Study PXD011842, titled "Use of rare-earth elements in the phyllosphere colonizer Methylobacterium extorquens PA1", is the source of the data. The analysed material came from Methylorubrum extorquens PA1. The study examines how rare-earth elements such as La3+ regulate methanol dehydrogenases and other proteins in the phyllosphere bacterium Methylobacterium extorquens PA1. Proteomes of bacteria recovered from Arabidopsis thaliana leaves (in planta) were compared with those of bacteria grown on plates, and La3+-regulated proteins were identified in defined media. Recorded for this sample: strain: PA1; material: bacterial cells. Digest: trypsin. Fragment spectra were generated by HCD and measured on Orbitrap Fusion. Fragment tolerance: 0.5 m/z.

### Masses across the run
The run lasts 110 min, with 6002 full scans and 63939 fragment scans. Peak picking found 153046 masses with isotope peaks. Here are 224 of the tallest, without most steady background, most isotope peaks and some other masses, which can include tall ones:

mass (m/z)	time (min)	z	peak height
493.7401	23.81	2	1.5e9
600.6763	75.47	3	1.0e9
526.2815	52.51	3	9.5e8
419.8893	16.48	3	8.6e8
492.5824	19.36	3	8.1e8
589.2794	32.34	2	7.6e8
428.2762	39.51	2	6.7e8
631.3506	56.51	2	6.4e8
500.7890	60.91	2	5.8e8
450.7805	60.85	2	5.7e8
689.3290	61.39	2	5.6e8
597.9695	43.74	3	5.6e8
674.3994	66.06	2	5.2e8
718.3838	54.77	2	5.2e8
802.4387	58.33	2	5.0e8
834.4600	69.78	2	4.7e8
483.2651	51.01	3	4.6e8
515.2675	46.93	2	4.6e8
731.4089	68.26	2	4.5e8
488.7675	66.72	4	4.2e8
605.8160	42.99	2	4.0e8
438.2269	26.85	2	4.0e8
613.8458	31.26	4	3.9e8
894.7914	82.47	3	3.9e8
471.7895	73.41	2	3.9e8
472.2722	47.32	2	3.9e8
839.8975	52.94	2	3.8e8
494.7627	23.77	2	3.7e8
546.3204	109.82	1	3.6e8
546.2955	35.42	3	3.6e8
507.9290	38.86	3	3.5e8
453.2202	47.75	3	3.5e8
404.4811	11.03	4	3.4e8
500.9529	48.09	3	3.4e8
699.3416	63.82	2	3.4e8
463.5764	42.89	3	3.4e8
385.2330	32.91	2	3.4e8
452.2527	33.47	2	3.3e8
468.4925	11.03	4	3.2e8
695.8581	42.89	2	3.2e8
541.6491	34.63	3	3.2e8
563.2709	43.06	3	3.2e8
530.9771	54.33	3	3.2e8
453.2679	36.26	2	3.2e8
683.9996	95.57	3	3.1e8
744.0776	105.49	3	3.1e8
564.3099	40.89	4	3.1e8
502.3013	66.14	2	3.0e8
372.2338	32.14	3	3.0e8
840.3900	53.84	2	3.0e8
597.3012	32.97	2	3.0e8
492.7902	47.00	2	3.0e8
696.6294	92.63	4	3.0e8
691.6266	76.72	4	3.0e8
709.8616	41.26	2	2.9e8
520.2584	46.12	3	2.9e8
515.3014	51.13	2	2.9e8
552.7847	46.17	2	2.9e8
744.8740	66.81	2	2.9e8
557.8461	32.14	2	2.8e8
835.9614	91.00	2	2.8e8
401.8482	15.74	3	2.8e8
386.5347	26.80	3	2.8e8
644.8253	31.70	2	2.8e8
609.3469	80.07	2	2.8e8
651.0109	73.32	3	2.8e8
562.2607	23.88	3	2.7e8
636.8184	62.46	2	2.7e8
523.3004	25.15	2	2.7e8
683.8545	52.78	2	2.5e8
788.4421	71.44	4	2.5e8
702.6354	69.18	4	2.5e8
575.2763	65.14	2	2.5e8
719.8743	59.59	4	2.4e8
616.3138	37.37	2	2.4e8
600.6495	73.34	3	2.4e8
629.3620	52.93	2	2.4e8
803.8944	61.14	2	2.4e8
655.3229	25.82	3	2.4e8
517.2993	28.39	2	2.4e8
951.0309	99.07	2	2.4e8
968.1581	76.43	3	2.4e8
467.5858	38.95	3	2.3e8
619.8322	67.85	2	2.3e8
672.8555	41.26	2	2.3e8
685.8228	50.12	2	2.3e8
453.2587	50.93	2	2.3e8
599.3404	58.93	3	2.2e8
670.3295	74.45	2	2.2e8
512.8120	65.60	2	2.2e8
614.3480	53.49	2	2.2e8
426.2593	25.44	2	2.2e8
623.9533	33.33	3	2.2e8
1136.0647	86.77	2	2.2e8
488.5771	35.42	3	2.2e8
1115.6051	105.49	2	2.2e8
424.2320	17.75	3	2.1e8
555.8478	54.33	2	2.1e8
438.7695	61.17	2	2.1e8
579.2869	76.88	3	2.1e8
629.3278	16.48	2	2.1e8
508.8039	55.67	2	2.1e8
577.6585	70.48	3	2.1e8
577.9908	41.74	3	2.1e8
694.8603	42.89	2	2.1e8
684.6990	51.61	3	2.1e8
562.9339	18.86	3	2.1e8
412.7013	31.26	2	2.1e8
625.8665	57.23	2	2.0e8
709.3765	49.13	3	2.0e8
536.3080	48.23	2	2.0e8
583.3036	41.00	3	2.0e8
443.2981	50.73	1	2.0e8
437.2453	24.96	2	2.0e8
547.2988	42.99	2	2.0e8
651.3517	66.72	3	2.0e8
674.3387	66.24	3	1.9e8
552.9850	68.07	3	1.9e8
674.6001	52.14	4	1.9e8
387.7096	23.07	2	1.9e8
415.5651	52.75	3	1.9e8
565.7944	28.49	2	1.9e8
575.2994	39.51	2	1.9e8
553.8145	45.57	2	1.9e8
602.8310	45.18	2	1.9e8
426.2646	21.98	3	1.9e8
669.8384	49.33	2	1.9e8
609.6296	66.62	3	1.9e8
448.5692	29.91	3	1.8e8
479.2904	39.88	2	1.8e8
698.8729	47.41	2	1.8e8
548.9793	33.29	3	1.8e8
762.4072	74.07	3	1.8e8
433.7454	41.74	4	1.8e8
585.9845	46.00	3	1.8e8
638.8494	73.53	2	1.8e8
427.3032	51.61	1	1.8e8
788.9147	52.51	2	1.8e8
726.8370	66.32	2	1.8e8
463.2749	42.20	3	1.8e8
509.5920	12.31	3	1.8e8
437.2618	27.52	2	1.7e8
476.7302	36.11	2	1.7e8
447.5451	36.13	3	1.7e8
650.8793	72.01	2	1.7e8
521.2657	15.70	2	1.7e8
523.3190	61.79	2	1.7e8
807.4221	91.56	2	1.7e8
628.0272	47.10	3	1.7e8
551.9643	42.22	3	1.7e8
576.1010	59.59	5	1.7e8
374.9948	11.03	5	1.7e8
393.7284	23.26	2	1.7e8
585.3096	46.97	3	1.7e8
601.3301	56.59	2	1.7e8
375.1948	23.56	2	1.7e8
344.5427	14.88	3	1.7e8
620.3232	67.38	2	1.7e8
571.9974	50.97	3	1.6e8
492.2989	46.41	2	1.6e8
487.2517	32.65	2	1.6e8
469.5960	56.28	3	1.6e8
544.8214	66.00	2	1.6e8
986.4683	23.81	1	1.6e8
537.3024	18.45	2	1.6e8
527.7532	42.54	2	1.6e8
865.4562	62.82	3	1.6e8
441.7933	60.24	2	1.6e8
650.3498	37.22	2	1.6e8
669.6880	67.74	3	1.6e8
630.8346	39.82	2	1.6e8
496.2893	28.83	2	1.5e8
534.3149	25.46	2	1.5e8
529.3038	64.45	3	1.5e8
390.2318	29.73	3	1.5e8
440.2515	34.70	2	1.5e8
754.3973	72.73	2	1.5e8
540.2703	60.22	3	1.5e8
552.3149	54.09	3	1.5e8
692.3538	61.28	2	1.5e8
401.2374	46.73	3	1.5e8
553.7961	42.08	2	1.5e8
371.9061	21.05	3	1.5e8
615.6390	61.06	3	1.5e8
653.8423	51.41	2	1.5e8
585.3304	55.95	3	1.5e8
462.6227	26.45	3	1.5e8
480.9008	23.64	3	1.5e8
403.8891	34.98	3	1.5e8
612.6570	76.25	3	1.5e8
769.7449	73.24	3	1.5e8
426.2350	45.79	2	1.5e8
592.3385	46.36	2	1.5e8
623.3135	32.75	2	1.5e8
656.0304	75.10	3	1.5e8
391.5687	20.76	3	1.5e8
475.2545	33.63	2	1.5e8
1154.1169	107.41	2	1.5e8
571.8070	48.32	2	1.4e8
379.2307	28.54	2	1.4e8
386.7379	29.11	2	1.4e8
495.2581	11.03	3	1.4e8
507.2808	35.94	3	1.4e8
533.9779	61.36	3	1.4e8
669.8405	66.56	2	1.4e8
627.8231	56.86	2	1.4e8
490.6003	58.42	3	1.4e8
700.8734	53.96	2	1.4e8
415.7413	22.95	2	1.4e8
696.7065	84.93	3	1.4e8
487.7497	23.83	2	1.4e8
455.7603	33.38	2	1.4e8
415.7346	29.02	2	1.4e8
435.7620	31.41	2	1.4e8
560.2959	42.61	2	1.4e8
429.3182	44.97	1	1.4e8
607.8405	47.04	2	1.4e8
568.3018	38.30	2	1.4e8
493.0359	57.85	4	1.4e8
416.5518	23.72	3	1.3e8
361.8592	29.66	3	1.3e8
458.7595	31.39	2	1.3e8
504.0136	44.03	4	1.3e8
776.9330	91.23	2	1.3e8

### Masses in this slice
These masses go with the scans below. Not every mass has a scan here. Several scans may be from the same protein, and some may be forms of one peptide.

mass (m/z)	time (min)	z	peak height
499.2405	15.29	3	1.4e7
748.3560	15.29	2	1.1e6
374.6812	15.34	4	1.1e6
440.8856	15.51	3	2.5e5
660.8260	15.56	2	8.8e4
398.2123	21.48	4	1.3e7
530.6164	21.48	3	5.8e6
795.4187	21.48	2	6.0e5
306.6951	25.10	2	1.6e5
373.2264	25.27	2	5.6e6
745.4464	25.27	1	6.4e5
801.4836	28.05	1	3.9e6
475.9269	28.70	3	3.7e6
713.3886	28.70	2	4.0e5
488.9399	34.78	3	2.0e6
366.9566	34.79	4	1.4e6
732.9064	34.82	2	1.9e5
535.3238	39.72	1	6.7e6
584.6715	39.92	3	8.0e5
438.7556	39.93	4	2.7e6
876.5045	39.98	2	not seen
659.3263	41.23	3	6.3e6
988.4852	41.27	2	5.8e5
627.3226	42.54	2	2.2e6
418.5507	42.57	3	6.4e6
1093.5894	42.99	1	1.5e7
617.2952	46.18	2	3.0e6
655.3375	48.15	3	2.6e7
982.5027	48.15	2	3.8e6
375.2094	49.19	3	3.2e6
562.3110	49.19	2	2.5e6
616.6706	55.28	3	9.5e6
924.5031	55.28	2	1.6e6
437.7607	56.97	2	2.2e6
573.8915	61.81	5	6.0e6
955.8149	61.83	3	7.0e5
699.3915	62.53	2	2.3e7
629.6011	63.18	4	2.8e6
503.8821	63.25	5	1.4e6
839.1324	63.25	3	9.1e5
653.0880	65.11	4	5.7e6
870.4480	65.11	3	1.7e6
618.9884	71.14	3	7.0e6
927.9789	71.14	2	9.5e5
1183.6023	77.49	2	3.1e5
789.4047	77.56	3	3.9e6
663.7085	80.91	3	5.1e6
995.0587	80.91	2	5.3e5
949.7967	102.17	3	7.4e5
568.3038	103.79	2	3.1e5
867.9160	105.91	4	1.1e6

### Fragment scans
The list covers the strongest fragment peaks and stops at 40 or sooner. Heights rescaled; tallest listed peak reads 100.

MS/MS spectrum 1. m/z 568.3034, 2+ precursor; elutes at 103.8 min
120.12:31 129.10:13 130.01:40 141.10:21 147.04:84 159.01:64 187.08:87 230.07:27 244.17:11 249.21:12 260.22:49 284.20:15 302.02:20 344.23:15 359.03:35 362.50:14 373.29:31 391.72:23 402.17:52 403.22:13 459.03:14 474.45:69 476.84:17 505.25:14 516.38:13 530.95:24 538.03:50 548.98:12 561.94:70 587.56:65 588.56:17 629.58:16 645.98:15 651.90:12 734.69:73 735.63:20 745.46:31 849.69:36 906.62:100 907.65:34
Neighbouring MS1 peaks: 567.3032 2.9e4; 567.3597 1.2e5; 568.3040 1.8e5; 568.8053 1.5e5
Peak identities:
* 147.04 = y1 +K
* 260.22 = y2 +L
* 373.29 = y3 +L
* 474.45 = y4 +T
* 587.56 = y5 +L
* 734.69 = y6 +F
* 849.69 = y7 +D
* 906.62 = y8 +G
* 230.07 = b2 +[Carbamyl]-GE
* 402.17 = b4 +GD
* 129.10 = y1-H2O
* 745.46 = b7-H2O
* 120.12 = Imm-F
* 403.22 = b4 iso1
* 588.56 = y5 iso1
* 735.63 = y6 iso1
* 907.65 = y8 iso1
Candidate peptides: {"[Carbamyl]-GEGDFLTLLK": "80%"}

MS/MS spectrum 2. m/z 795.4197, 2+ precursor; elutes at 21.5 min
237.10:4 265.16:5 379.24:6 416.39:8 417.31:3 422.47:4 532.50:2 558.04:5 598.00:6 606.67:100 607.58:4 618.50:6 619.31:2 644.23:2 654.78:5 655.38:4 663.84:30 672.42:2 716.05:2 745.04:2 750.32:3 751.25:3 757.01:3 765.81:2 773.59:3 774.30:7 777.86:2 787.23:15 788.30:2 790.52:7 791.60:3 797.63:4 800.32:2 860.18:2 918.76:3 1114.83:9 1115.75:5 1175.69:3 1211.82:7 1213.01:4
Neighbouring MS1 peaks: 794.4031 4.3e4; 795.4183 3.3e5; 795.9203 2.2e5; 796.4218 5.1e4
Peak identities:
* 416.39 = y3 +KIR
* 618.50 = y5 +SD
* 790.52 = y7 +GD
* 918.76 = y8 +K
* 1114.83 = y10 +PV
* 558.04 = y10^2
* 1211.82 = y11 +P
* 606.67 = y11^2
* 663.84 = y12^2 +N
* 265.16 = b2 +TY
* 379.24 = b3 +N
* 672.42 = b6 +PPV
* 655.38 = b6-NH3
* 787.23 = precursor-NH3^2
* 417.31 = y3 iso1
* 619.31 = y5 iso1
* 791.60 = y7 iso1
* 1115.75 = y10 iso1
* 1213.01 = y11 iso1
Candidate peptides: {"TYNPPVKGDSDKIR": "99%"}

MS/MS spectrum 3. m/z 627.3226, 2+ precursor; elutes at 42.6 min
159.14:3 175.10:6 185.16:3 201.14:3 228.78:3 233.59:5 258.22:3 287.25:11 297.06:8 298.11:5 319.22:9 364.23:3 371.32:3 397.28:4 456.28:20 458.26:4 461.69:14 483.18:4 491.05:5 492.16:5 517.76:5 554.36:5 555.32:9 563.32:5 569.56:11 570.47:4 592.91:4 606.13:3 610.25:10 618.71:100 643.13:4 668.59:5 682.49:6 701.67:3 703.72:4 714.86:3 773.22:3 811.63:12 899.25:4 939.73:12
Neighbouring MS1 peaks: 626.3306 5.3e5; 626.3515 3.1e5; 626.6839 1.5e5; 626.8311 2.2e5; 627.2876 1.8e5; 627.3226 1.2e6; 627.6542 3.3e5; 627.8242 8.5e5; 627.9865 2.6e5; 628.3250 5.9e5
Peak identities:
* 175.10 = y1 +R
* 319.22 = y3 +GS
* 456.28 = y4 +H
* 569.56 = y5 +L
* 682.49 = y6 +L
* 811.63 = y7 +E
* 939.73 = y8 +Q
* 297.06 = b2-H2O
* 554.36 = b4-H2O
* 555.32 = b4-NH3
* 287.25 = a2
* 618.71 = precursor-H2O^2
* 159.14 = Imm-W
* 570.47 = y5 iso1
Candidate peptides: {"QWQELLHGSR": "99%"}

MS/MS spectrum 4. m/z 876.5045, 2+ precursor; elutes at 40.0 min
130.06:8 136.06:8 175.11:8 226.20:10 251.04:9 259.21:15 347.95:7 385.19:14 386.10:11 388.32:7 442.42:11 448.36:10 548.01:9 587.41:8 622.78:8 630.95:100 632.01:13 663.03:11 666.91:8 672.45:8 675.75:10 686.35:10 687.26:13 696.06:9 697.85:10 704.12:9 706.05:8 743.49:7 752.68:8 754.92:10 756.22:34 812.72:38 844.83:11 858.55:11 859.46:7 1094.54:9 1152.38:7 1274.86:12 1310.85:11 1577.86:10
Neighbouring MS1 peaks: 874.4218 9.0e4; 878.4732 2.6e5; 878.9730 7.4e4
Peak identities:
* 587.41 = y5
* 1274.86 = y12
* 687.26 = y13^2 +V
* 756.22 = y14^2 +H
* 812.72 = y15^2 +I
* 130.06 = y1-NH3
* 1577.86 = a15
Candidate peptides: {"KIHVDVDASSINKVVK": "90%"}

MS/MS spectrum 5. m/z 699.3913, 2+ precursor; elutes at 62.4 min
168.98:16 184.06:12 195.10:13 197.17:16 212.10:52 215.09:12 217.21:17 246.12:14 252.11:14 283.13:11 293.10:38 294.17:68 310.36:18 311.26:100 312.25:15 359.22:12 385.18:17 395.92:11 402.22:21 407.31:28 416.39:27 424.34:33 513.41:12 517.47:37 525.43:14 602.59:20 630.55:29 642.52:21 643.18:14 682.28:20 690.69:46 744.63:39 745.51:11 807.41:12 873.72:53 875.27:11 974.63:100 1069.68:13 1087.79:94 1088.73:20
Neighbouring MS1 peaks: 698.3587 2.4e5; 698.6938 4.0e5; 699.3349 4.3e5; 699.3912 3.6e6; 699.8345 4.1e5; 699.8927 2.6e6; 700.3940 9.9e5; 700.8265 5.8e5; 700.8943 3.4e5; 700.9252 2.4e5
Peak identities:
* 359.22 = y3 +LAR
* 416.39 = y4 +G
* 517.47 = y5 +T
* 630.55 = y6 +I
* 744.63 = y7 +N
* 873.72 = y8 +E
* 974.63 = y9 +T
* 1087.79 = y10 +L
* 642.52 = y12^2 +PV
* 212.10 = b2 +NP
* 311.26 = b3 +V
* 424.34 = b4 +L
* 525.43 = b5 +T
* 1069.68 = y10-H2O
* 195.10 = b2-NH3
* 407.31 = b4-NH3
* 690.69 = precursor-H2O^2
* 745.51 = y7 iso1
* 1088.73 = y10 iso1
Candidate peptides: {"NPVLTENITGLAR": "99%"}

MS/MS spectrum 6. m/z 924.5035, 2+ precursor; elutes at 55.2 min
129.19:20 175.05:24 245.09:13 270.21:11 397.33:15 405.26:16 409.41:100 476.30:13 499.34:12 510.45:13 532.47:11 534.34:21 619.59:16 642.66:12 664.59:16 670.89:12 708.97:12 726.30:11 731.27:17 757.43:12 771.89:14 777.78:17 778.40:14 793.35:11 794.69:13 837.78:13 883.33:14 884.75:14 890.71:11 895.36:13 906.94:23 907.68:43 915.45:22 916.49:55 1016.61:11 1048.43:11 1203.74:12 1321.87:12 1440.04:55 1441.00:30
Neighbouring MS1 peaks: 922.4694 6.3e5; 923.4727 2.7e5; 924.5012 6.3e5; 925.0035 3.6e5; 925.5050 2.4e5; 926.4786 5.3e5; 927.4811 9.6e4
Peak identities:
* 175.05 = y1 +R
* 409.41 = y3 +AY
* 619.59 = y11^2
* 397.33 = b4
* 510.45 = b5 +L
* 1440.04 = b14
* 837.78 = b16^2 +AY
* 915.45 = precursor-H2O^2
* 1441.00 = b14 iso1
Candidate peptides: {"VLLALTQGGVSREDAYR": "90%"}

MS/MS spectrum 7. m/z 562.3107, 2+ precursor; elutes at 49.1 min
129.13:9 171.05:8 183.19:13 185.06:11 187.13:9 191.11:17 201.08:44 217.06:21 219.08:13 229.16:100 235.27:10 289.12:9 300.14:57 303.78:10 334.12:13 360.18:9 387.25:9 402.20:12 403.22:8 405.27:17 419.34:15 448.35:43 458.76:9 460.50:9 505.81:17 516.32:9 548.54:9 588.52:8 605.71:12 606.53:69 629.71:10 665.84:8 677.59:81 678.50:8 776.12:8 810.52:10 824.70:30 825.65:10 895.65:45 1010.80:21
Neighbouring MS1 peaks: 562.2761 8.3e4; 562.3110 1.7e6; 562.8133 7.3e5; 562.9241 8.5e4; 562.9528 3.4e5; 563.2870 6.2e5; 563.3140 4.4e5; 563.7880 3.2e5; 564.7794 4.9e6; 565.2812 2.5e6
Peak identities:
* 606.53 = y5
* 303.78 = y5^2
* 677.59 = y6 +A
* 824.70 = y7 +F
* 895.65 = y8 +A
* 448.35 = y8^2
* 1010.80 = y9 +D
* 229.16 = b2 +LD
* 300.14 = b3 +A
* 588.52 = y5-H2O
* 201.08 = a2
* 419.34 = a4
* 678.50 = y6 iso1
* 825.65 = y7 iso1
Candidate peptides: {"LDAFAPFSKK": "99%"}

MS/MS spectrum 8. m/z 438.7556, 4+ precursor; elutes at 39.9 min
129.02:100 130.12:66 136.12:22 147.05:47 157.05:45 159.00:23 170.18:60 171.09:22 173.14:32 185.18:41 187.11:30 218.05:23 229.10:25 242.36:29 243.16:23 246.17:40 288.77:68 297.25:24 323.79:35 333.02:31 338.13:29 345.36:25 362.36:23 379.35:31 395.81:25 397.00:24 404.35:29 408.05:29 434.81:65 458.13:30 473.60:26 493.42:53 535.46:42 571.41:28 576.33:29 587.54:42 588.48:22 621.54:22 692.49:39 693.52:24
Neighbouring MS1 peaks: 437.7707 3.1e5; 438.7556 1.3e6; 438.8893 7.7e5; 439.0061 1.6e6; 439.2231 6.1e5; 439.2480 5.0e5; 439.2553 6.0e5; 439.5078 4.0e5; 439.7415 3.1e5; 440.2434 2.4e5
Peak identities:
* 147.05 = y1 +K
* 246.17 = y2 +V
* 345.36 = y3 +V
* 587.54 = y5 +NK
* 242.36 = b2 +KI
* 379.35 = b3 +H
* 297.25 = b5^2 +VD
* 692.49 = b6 +V
* 404.35 = b7^2 +D
* 362.36 = b3-NH3
* 576.33 = b5-NH3
* 473.60 = y9^2 or y4
Candidate peptides: {"KIHVDVDASSINKVVK": "99%"}

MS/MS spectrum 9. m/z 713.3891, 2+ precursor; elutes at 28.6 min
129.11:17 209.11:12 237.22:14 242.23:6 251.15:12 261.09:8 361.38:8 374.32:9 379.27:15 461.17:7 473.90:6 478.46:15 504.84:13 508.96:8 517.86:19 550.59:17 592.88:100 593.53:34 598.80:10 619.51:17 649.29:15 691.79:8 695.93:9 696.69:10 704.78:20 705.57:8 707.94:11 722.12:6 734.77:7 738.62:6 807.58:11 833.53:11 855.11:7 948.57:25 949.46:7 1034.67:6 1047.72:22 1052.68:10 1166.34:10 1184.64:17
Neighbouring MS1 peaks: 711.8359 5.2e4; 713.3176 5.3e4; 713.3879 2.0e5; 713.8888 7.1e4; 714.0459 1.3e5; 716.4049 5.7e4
Peak identities:
* 374.32 = y3 +INK
* 619.51 = y6 +ASS
* 833.53 = y8 +VD
* 948.57 = y9 +D
* 1047.72 = y10 +V
* 1184.64 = y11 +H
* 592.88 = y11^2
* 242.23 = b2 +KI
* 379.27 = b3 +H
* 478.46 = b4 +V
* 593.53 = b5 +D
* 807.58 = b7 +VD
* 1052.68 = b10 +ASS
* 361.38 = b3-H2O
* 1034.67 = b10-H2O
* 704.78 = precursor-H2O^2
* 949.46 = y9 iso1
Candidate peptides: {"KIHVDVDASSINK": "99%"}

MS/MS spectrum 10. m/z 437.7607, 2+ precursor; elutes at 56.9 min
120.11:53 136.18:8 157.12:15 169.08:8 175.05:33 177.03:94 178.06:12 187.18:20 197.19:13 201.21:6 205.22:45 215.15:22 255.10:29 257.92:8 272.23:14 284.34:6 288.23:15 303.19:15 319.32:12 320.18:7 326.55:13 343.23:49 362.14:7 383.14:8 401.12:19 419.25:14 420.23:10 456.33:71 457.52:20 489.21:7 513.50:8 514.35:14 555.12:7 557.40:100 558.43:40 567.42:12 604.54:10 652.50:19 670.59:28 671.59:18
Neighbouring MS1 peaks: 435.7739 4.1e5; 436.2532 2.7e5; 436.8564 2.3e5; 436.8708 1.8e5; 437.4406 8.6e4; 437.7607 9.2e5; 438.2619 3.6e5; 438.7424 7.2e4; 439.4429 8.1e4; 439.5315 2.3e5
Peak identities: none made
Candidate peptides: not identified

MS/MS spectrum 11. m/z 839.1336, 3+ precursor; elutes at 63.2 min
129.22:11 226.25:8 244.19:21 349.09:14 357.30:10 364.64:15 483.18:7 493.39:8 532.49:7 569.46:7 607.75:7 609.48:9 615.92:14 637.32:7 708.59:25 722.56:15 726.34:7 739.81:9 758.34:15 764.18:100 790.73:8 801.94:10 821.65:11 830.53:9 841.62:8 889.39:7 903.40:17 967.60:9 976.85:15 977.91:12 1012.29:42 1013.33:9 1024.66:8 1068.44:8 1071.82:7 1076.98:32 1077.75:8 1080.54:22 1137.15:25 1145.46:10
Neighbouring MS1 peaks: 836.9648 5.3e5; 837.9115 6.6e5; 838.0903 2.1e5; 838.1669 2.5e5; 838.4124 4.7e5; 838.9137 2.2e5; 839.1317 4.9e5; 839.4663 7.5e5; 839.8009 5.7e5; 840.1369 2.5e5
Peak identities:
* 244.19 = y2 +PK
* 357.30 = y3 +L
* 821.65 = y16^2
* 903.40 = y17^2 +Y
* 976.85 = y18^2 +F
* 1012.29 = y19^2 +A
* 1076.98 = y20^2 +E
* 1145.46 = y21^2 +H
* 764.18 = y21^3
* 493.39 = b4
* 1080.54 = b20^2
* 129.22 = y1-H2O
* 226.25 = y2-H2O
* 967.60 = y18-H2O^2
Candidate peptides: {"ILHEAFYVASHGRPGPVVIDLPK": "90%"}

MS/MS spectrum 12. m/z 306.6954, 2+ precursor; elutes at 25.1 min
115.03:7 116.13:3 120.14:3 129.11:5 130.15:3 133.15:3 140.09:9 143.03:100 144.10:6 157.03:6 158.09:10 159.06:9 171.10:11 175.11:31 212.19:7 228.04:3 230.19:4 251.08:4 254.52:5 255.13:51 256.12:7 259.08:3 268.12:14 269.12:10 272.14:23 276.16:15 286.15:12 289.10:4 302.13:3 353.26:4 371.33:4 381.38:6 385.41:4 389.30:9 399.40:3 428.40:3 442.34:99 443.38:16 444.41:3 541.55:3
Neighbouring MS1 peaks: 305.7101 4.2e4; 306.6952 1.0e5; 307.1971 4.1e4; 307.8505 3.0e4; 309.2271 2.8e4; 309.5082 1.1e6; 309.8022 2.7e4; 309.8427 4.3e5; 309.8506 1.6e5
Peak identities: none made
Candidate peptides: no peptide assigned

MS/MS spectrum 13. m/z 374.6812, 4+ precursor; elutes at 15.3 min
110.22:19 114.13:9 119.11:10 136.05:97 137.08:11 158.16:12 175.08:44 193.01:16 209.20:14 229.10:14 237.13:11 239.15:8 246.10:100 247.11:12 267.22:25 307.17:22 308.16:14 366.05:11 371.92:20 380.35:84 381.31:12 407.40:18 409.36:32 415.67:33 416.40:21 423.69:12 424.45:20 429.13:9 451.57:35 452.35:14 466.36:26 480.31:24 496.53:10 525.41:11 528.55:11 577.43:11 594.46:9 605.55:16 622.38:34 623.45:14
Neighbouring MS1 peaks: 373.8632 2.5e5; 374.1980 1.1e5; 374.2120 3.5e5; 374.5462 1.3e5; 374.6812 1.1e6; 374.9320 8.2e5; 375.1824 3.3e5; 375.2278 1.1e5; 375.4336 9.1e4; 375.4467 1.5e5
Peak identities:
* 175.08 = y1 +R
* 246.10 = y2 +A
* 409.36 = y3 +Y
* 466.36 = y4 +G
* 267.22 = b2 +HE
* 622.38 = b6
* 380.35 = b7^2 +H
* 415.67 = b8^2 +A
* 451.57 = b9^2 +A
* 158.16 = y1-NH3
* 239.15 = a2
* 110.22 = Imm-H
* 136.05 = Imm-Y
* 623.45 = b6 iso1
Candidate peptides: {"HEQGAVHAAEGYAR": "99%"}

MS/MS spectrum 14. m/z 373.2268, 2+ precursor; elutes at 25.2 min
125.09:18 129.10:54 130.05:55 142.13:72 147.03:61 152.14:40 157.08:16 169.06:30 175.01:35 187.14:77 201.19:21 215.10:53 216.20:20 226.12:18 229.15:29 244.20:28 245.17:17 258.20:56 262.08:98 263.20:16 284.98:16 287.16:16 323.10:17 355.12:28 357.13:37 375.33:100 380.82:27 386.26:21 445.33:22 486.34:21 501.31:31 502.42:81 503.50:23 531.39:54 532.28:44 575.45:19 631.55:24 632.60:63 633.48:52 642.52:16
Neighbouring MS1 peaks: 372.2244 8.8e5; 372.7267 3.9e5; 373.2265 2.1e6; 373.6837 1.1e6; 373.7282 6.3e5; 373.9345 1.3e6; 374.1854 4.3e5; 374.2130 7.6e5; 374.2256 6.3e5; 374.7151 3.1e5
Peak identities:
* 147.03 = y1 +K
* 262.08 = y2 +D
* 375.33 = y3 +I
* 531.39 = y5 +GV
* 632.60 = y6 +T
* 215.10 = b2 +LT
* 129.10 = y1-H2O
* 187.14 = a2
* 244.20 = a3
Candidate peptides: {"LTGVIDK": "99%"}

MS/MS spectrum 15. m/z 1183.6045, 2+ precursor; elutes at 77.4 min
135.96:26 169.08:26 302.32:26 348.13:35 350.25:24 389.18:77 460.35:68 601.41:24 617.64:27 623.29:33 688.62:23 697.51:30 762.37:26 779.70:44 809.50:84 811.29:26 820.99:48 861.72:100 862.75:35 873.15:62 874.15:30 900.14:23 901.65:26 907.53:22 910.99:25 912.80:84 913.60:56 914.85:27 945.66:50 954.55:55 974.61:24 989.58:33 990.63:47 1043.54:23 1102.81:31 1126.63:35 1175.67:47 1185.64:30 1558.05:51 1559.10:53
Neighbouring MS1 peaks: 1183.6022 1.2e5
Peak identities:
* 861.72 = y7
* 989.58 = y8 +K
* 1102.81 = y9 +I
* 1558.05 = y14
* 779.70 = y14^2
* 389.18 = b3 +DC[Carbamidomethyl]L
* 460.35 = b4 +A
* 623.29 = b5 +Y
* 809.50 = b6 +W
* 135.96 = Imm-Y
* 862.75 = y7 iso1
* 1559.10 = y14 iso1
Candidate peptides: {"DC[Carbamidomethyl]LAYWPSGTIIKPQYAVQR": "90%"}

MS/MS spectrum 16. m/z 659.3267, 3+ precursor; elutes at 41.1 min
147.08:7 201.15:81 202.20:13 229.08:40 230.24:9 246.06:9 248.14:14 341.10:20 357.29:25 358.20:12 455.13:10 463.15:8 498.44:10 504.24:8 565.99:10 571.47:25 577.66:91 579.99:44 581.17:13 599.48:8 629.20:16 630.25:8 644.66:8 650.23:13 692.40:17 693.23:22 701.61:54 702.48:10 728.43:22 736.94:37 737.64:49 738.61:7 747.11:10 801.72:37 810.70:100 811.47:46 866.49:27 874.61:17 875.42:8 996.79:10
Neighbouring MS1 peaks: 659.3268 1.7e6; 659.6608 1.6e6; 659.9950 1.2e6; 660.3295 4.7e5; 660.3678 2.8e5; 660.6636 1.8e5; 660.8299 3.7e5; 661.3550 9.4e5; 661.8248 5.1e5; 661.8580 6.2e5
Peak identities:
* 147.08 = y1 +K
* 341.10 = y3 +GH
* 498.44 = y9^2
* 579.99 = y10^2 +Y
* 629.20 = y11^2 +V
* 701.61 = y13^2 +SG
* 736.94 = y14^2 +A
* 810.70 = y15^2 +F
* 874.61 = y16^2 +Q
* 229.08 = b2 +DI
* 357.29 = b3 +Q
* 504.24 = b4 +F
* 692.40 = y13-H2O^2
* 201.15 = a2
Candidate peptides: {"DIQFASGVYSRPAQDGHK": "99%"}

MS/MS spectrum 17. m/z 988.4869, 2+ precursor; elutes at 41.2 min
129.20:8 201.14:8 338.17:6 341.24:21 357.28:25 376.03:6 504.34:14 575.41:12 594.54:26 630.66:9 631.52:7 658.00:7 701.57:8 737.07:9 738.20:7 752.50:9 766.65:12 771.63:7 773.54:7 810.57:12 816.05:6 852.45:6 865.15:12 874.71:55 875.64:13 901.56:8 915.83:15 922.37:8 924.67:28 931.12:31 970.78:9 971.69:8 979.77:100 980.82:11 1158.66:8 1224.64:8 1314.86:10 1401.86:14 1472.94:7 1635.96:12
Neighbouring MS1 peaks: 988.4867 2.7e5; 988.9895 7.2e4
Same neutral mass as scan 16, in a different charge state and at about the same time. The peaks in common include scan 16's b3, b4, y3, y14^2, y15^2 and y16^2.
Peak identities:
* 341.24 = y3 +GHK
* 752.50 = y7
* 1158.66 = y10 +YSR
* 1314.86 = y12 +GV
* 658.00 = y12^2
* 1401.86 = y13 +S
* 1472.94 = y14 +A
* 737.07 = y14^2
* 810.57 = y15^2 +F
* 874.71 = y16^2 +Q
* 931.12 = y17^2 +I
* 357.28 = b3 +DIQ
* 504.34 = b4 +F
* 575.41 = b5 +A
* 1224.64 = b11
* 1635.96 = b15
* 915.83 = b17^2 +GH
* 129.20 = y1-H2O
* 201.14 = a2
* 979.77 = precursor-H2O^2
Candidate peptides: {"DIQFASGVYSRPAQDGHK": "99%"}

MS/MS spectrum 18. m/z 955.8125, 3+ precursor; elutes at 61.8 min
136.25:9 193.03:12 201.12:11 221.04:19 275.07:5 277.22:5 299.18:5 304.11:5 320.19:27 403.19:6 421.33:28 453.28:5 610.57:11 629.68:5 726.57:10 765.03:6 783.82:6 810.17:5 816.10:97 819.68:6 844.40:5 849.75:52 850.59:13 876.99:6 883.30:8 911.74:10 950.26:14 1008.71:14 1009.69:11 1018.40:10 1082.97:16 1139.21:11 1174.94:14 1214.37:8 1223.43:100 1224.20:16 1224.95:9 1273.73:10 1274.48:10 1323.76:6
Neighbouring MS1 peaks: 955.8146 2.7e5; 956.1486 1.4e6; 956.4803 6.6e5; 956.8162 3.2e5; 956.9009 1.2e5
Peak identities:
* 304.11 = y2 +ER
* 726.57 = y12^2
* 819.68 = y13^2 +W
* 911.74 = y15^2 +AL
* 1018.40 = y17^2 +NV
* 1082.97 = y18^2 +E
* 1139.21 = y19^2 +L
* 1174.94 = y20^2 +A
* 783.82 = y20^3
* 1223.43 = y21^2 +P
* 816.10 = y21^3
* 1273.73 = y22^2 +T
* 849.75 = y22^3
* 221.04 = b2 +GY
* 320.19 = b3 +V
* 421.33 = b4 +T
* 1214.37 = y21-H2O^2
* 193.03 = a2
* 950.26 = precursor-H2O^3
* 136.25 = Imm-Y
Candidate peptides: {"GYVTPALENVALWHERDISHSSVER": "99%"}

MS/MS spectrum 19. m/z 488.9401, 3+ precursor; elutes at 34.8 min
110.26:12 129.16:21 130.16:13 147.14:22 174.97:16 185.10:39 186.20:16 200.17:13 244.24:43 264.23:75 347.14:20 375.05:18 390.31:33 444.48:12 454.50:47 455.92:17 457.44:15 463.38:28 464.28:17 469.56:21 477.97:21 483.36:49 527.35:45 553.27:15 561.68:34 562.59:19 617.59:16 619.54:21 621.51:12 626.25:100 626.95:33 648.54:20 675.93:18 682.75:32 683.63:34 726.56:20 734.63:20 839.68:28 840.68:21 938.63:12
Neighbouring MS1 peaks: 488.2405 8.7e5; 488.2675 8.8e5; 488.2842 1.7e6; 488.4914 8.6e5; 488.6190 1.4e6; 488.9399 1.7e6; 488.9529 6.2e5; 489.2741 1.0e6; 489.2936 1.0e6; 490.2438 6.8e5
Peak identities:
* 174.97 = y1 +R
* 390.31 = y3 +SQ
* 527.35 = y4 +H
* 264.23 = y4^2
* 626.25 = y5 +V
* 561.68 = y10^2
* 375.05 = y10^3
* 619.54 = y11^2 +D
* 675.93 = y12^2 +L
* 726.56 = b7
* 839.68 = b8 +L
* 938.63 = b9 +V
* 200.17 = a2
* 483.36 = precursor-H2O^3
* 110.26 = Imm-H
Candidate peptides: {"NLDRLGGLVHSQR": "99%"}

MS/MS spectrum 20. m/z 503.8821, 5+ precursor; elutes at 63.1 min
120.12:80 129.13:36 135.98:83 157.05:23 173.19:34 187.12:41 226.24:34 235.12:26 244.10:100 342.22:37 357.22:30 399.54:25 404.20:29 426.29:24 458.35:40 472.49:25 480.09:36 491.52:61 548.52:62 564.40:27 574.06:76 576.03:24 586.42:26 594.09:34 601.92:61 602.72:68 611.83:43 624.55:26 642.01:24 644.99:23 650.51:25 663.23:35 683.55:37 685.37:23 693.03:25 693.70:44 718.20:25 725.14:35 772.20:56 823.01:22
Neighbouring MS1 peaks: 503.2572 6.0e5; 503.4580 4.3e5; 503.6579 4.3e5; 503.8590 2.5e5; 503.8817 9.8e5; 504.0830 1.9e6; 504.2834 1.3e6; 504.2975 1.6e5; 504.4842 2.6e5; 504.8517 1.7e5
Peak identities:
* 244.10 = y2 +PK
* 357.22 = y3 +L
* 472.49 = y4 +D
* 624.55 = y12^2
* 693.03 = y13^2 +H
* 491.52 = y14^3 +S
* 772.20 = y15^2 +A
* 718.20 = y20^3
* 564.40 = b5
* 663.23 = b12^2
* 129.13 = y1-H2O
* 120.12 = Imm-F
* 135.98 = Imm-Y
Candidate peptides: {"ILHEAFYVASHGRPGPVVIDLPK": "99%"}

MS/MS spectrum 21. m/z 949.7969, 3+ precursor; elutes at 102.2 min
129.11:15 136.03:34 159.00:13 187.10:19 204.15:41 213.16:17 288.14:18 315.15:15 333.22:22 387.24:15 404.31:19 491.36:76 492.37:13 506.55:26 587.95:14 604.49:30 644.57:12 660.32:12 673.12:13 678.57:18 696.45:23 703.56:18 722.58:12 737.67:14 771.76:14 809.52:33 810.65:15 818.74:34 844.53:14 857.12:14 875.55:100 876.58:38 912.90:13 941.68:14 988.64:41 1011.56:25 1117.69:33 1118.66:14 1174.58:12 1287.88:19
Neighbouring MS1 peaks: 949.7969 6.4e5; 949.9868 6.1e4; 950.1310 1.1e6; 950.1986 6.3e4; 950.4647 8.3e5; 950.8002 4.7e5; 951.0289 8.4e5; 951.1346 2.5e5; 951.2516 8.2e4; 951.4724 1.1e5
Peak identities:
* 204.15 = y2 +GK
* 333.22 = y3 +E
* 404.31 = y4 +A
* 491.36 = y5 +S
* 604.49 = y6 +I
* 703.56 = y7 +V
* 875.55 = y9 +GD
* 988.64 = y10 +I
* 1117.69 = y11 +E
* 696.45 = b6
* 809.52 = b7 +L
* 1011.56 = b9 +SD
* 506.55 = b9^2
* 1174.58 = b10 +Y
* 587.95 = b10^2
* 644.57 = b11^2 +L
* 673.12 = b12^2 +G
* 737.67 = b13^2 +E
* 129.11 = y1-H2O
* 387.24 = y4-NH3
* 857.12 = b16-H2O^2
* 136.03 = Imm-Y
* 492.37 = y5 iso1
* 810.65 = b7 iso1
* 876.58 = y9 iso1
* 1118.66 = y11 iso1
Candidate peptides: {"AHNEMLLSDYLGETGVEIGDVISAEGK": "99%"}

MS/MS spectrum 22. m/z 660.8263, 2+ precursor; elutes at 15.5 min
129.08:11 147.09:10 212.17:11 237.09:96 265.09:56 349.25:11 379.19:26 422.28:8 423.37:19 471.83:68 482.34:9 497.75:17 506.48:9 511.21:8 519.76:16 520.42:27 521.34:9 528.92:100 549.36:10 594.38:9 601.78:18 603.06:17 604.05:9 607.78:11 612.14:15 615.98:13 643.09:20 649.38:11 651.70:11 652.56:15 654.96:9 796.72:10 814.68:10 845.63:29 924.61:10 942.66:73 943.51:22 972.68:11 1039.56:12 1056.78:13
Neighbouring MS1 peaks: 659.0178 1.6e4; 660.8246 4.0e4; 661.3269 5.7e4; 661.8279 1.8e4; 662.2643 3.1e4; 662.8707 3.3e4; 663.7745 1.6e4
Compared with scan 2, the neutral mass is about 269.19 Da lighter. The peaks in common include scan 2's b2 and b3. Moved by the same mass, divided by the ion's charge: scan 2's y3 to 147.09 (y1 here), y5 to 349.25 (y3 here), y8 to 649.38 (y6 here), y10 to 845.63 (y8 here), y10^2 to 423.37 (y8^2 here).
Peak identities:
* 147.09 = y1 +K
* 349.25 = y3 +SD
* 649.38 = y6 +KGD
* 845.63 = y8 +PV
* 423.37 = y8^2
* 942.66 = y9 +P
* 471.83 = y9^2
* 1056.78 = y10 +N
* 528.92 = y10^2
* 265.09 = b2 +TY
* 379.19 = b3 +N
* 972.68 = b9
* 129.08 = y1-H2O
* 924.61 = y9-H2O
* 1039.56 = y10-NH3
* 237.09 = a2
* 943.51 = y9 iso1
Candidate peptides: {"TYNPPVKGDSDK": "99%"}

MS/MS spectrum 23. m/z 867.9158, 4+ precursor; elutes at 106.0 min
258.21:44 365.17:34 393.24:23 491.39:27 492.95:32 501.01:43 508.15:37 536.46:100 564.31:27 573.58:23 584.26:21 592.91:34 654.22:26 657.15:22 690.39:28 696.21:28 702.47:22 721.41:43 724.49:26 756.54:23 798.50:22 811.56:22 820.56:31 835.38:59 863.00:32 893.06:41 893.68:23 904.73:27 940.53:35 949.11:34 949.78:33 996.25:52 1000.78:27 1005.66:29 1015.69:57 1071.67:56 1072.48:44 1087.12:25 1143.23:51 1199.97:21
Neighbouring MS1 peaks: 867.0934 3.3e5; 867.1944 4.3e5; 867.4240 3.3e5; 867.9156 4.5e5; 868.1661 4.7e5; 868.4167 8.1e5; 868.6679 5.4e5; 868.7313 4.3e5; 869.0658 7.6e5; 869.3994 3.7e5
Peak identities:
* 696.21 = y12^2
* 949.11 = y16^2
* 1143.23 = y19^2 +QEM
* 1199.97 = y20^2 +I
* 501.01 = b9^2
* 1071.67 = b10 +A
* 536.46 = b10^2
* 592.91 = b11^2 +I
* 657.15 = b12^2 +Q
* 721.41 = b13^2 +E
* 1005.66 = y17-H2O^2
* 258.21 = b4^2 or y2-NH3
* 1072.48 = b10 iso1
Candidate peptides: {"C[Carbamidomethyl]EKPGELDAAIQEMLDYDGPVIFDC[Carbamidomethyl]IVDKK": "90%"}

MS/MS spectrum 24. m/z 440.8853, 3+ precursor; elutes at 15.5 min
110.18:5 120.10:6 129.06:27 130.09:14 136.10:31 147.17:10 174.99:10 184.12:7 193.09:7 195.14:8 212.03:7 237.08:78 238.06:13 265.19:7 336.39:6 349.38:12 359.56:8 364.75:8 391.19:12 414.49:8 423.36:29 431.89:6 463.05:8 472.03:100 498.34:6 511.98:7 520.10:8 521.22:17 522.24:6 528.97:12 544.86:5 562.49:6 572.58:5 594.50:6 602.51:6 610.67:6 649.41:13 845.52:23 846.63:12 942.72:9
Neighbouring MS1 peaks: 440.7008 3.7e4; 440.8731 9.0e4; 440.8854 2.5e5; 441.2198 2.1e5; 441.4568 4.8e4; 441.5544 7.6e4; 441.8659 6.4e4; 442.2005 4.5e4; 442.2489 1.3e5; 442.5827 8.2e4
Same neutral mass as scan 22, at another charge and at about the same time. The peaks in common include that scan's b2, y1, y3, y6, y8, y8^2, y9^2 and y10^2.
Peak identities:
* 147.17 = y1 +K
* 349.38 = y3 +SD
* 521.22 = y5 +GD
* 649.41 = y6 +K
* 845.52 = y8 +PV
* 423.36 = y8^2
* 472.03 = y9^2 +P
* 528.97 = y10^2 +N
* 610.67 = y11^2 +Y
* 265.19 = b2 +TY
* 414.49 = y8-H2O^2
* 463.05 = y9-H2O^2
* 237.08 = a2
* 136.10 = Imm-Y
* 522.24 = y5 iso1
* 846.63 = y8 iso1
Candidate peptides: {"TYNPPVKGDSDK": "99%"}

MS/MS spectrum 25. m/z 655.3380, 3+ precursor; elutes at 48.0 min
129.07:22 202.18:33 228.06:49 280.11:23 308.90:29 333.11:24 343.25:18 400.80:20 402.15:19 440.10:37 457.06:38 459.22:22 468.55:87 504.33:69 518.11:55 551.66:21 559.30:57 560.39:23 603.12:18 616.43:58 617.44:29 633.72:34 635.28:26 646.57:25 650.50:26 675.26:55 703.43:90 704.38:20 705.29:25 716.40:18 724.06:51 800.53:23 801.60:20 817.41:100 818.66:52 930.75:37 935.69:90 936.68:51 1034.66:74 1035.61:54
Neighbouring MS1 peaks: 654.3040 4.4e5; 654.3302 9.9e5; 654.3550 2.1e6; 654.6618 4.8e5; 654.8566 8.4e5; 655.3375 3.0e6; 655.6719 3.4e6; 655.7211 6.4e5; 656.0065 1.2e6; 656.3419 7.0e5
Peak identities:
* 333.11 = y3 +ASR
* 559.30 = y5 +PE
* 280.11 = y5^2
* 616.43 = y6 +G
* 308.90 = y6^2
* 703.43 = y7 +S
* 817.41 = y8 +N
* 930.75 = y9 +I
* 440.10 = b8^2
* 935.69 = b9 +G
* 468.55 = b9^2
* 1034.66 = b10 +V
* 518.11 = b10^2
* 675.26 = b13^2 +INS
* 800.53 = y8-NH3
* 646.57 = b5-NH3
* 129.07 = a1
* 560.39 = y5 iso1
* 617.44 = y6 iso1
* 704.38 = y7 iso1
* 936.68 = b9 iso1
* 1035.61 = b10 iso1
Candidate peptides: {"RPVFYTGGGVINSGPEASR": "90%"}

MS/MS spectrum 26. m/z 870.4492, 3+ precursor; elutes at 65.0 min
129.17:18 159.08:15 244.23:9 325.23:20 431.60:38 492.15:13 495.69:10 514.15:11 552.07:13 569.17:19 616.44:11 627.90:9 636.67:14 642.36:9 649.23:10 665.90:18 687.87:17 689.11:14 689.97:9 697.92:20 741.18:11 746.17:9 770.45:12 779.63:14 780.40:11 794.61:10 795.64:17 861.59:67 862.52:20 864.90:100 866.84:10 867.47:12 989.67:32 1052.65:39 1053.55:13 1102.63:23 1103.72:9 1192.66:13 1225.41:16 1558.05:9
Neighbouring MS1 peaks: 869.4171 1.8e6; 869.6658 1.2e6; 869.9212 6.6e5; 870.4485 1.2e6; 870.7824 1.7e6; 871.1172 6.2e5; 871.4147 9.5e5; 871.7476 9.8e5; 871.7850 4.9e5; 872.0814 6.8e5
Relative to scan 15, the neutral mass is about 243.13 Da heavier. The peaks in common include scan 15's y7, y8, y9, y14 and y14^2. Moved by the same mass: that scan's b6 to 1052.65 (b8 here).
Peak identities:
* 861.59 = y7
* 431.60 = y7^2
* 989.67 = y8 +K
* 495.69 = y8^2
* 1102.63 = y9 +I
* 552.07 = y9^2
* 687.87 = y12^2 +GTI
* 1558.05 = y14 +PS
* 779.63 = y14^2
* 244.23 = b2 +SR
* 1052.65 = b8
* 616.44 = b16^3
* 636.67 = y16^3 or y5
* 697.92 = b12^2 or y18^3
* 864.90 = precursor-H2O^3
* 159.08 = Imm-W
* 862.52 = y7 iso1
* 1053.55 = b8 iso1
* 1103.72 = y9 iso1
Candidate peptides: {"SRDC[Carbamidomethyl]LAYWPSGTIIKPQYAVQR": "90%"}

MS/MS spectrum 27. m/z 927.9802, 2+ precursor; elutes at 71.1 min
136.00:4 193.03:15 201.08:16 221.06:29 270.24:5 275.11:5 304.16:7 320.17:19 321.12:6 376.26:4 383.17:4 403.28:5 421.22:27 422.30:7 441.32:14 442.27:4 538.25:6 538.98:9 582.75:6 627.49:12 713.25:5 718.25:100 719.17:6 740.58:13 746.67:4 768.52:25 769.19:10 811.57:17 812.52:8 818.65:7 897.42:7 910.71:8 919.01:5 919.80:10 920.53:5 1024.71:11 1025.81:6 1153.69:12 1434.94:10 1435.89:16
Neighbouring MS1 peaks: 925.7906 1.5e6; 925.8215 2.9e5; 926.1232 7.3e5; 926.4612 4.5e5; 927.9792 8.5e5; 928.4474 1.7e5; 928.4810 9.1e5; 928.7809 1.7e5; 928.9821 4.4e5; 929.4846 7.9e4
Relative to scan 18, this peptide measures about 1010.47 Da lighter. The peaks in common include that scan's b2, b3, b4 and y2. Moved by the same mass, divided by the ion's charge: scan 18's y21^2 to 718.25 (y12^2 here), y22^2 to 768.52 (y13^2 here).
Peak identities:
* 304.16 = y2 +ER
* 441.32 = y3 +H
* 627.49 = y4 +W
* 740.58 = y5 +L
* 811.57 = y6 +A
* 910.71 = y7 +V
* 1024.71 = y8 +N
* 1153.69 = y9 +E
* 1434.94 = y12 +PAL
* 718.25 = y12^2
* 768.52 = y13^2 +T
* 221.06 = b2 +GY
* 320.17 = b3 +V
* 421.22 = b4 +T
* 403.28 = b4-H2O
* 193.03 = a2
* 919.01 = precursor-H2O^2
* 136.00 = Imm-Y
* 422.30 = b4 iso1
* 442.27 = y3 iso1
* 812.52 = y6 iso1
* 1025.81 = y8 iso1
Candidate peptides: {"GYVTPALENVALWHER": "99%"}

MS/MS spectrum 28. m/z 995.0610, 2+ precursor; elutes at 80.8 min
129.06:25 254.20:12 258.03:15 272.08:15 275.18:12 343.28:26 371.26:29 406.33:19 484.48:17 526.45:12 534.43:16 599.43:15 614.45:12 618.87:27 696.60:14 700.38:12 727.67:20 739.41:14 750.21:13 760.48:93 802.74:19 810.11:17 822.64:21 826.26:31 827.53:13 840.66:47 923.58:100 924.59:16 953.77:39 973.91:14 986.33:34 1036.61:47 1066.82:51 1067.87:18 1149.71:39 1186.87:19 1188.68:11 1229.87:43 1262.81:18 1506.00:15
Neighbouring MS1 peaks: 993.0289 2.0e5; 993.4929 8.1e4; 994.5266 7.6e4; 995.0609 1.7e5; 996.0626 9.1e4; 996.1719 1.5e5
Peak identities:
* 275.18 = y2 +QK
* 406.33 = y3 +M
* 534.43 = y4 +Q
* 760.48 = y6 +PE
* 923.58 = y7 +Y
* 1036.61 = y8 +I
* 1149.71 = y9 +L
* 1262.81 = y10 +L
* 1506.00 = y12 +DK
* 810.11 = y13^2 +I
* 371.26 = b4
* 484.48 = b5 +I
* 599.43 = b6 +D
* 727.67 = b7 +K
* 840.66 = b8 +L
* 953.77 = b9 +L
* 1066.82 = b10 +I
* 1229.87 = b11 +Y
* 254.20 = b3-H2O
* 822.64 = b8-H2O
* 343.28 = a4
* 986.33 = precursor-H2O^2
* 924.59 = y7 iso1
* 1067.87 = b10 iso1
Candidate peptides: {"LTGVIDKLLIYPEQMQK": "99%"}

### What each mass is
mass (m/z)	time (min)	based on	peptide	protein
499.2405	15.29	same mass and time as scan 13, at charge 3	HEQGAVHAAEGYAR	Acetolactate synthase (A0AAX3WHF4)
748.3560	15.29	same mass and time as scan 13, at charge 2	HEQGAVHAAEGYAR	Acetolactate synthase (A0AAX3WHF4)
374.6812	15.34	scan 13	HEQGAVHAAEGYAR	Acetolactate synthase (A0AAX3WHF4)
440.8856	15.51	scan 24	TYNPPVKGDSDK	Acetolactate synthase (A0AAX3WHF4)
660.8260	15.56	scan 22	TYNPPVKGDSDK	Acetolactate synthase (A0AAX3WHF4)
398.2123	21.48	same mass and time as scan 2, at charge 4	TYNPPVKGDSDKIR	Acetolactate synthase (A0AAX3WHF4)
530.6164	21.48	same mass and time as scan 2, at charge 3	TYNPPVKGDSDKIR	Acetolactate synthase (A0AAX3WHF4)
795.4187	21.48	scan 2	TYNPPVKGDSDKIR	Acetolactate synthase (A0AAX3WHF4)
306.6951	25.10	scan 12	unassigned	-
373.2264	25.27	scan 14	LTGVIDK	purB
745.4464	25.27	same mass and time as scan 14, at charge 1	LTGVIDK	purB
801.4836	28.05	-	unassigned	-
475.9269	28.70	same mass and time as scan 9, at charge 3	KIHVDVDASSINK	Acetolactate synthase (A0AAX3WHF4)
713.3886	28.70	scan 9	KIHVDVDASSINK	Acetolactate synthase (A0AAX3WHF4)
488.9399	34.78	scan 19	NLDRLGGLVHSQR	purB
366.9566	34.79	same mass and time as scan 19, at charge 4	NLDRLGGLVHSQR	purB
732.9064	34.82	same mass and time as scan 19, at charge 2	NLDRLGGLVHSQR	purB
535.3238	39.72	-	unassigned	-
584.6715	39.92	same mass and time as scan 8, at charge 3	KIHVDVDASSINKVVK	Acetolactate synthase (A0AAX3WHF4)
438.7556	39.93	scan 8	KIHVDVDASSINKVVK	Acetolactate synthase (A0AAX3WHF4)
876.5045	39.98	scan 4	KIHVDVDASSINKVVK	Acetolactate synthase (A0AAX3WHF4)
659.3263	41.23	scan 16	DIQFASGVYSRPAQDGHK	Acetolactate synthase (A0AAX3WHF4)
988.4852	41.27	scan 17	DIQFASGVYSRPAQDGHK	Acetolactate synthase (A0AAX3WHF4)
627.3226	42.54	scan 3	QWQELLHGSR	Acetolactate synthase (A0AAX3WHF4)
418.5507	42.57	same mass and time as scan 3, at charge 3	QWQELLHGSR	Acetolactate synthase (A0AAX3WHF4)
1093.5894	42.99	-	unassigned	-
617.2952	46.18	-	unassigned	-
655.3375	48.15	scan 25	RPVFYTGGGVINSGPEASR	Acetolactate synthase (A0AAX3WHF4)
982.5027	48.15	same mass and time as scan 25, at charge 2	RPVFYTGGGVINSGPEASR	Acetolactate synthase (A0AAX3WHF4)
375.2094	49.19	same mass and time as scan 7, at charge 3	LDAFAPFSKK	Acetolactate synthase (A0AAX3WHF4)
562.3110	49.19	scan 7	LDAFAPFSKK	Acetolactate synthase (A0AAX3WHF4)
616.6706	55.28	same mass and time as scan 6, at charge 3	VLLALTQGGVSREDAYR	purB
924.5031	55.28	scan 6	VLLALTQGGVSREDAYR	purB
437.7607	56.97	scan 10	unassigned	-
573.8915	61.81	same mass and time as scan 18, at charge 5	GYVTPALENVALWHERDISHSSVER	purB
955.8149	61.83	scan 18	GYVTPALENVALWHERDISHSSVER	purB
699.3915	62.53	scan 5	NPVLTENITGLAR	purB
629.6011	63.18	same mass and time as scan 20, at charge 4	ILHEAFYVASHGRPGPVVIDLPK	Acetolactate synthase (A0AAX3WHF4)
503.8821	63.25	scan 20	ILHEAFYVASHGRPGPVVIDLPK	Acetolactate synthase (A0AAX3WHF4)
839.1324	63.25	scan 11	ILHEAFYVASHGRPGPVVIDLPK	Acetolactate synthase (A0AAX3WHF4)
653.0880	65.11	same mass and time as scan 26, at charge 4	SRDC[Carbamidomethyl]LAYWPSGTIIKPQYAVQR	Acetolactate synthase (A0AAX3WHF4)
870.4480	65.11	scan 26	SRDC[Carbamidomethyl]LAYWPSGTIIKPQYAVQR	Acetolactate synthase (A0AAX3WHF4)
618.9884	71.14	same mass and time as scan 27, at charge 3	GYVTPALENVALWHER	purB
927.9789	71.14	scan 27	GYVTPALENVALWHER	purB
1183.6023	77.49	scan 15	DC[Carbamidomethyl]LAYWPSGTIIKPQYAVQR	Acetolactate synthase (A0AAX3WHF4)
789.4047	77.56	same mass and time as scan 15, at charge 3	DC[Carbamidomethyl]LAYWPSGTIIKPQYAVQR	Acetolactate synthase (A0AAX3WHF4)
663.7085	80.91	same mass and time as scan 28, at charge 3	LTGVIDKLLIYPEQMQK	purB
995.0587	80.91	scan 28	LTGVIDKLLIYPEQMQK	purB
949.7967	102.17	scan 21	AHNEMLLSDYLGETGVEIGDVISAEGK	Acetolactate synthase (A0AAX3WHF4)
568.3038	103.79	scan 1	[Carbamyl]-GEGDFLTLLK (uncertain)	purB, if the peptide is right
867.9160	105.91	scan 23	C[Carbamidomethyl]EKPGELDAAIQEMLDYDGPVIFDC[Carbamidomethyl]IVDKK	Acetolactate synthase (A0AAX3WHF4)

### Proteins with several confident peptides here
- Scans 2, 3, 4, 7, 8, 9, 11, 13, 15, 16, 17, 20, 21, 22, 23, 24, 25 and 26: 14 peptides of Acetolactate synthase (KEC54_27820, A0AAX3WHF4, Methylorubrum extorquens). These scans cover residues 52-65, 143-197, 208-226, 293-317, 361-382, 486-495, 521-550 and 562-588 of its 591 residues.
- Scans 5, 6, 14, 18, 19, 27 and 28: 7 peptides of Adenylosuccinate lyase (purB, A0A2N9AWP9, Methylorubrum extorquens). These scans cover residues 273-285, 289-313 and 330-376 of its 435 residues. Scan 1 may belong here too.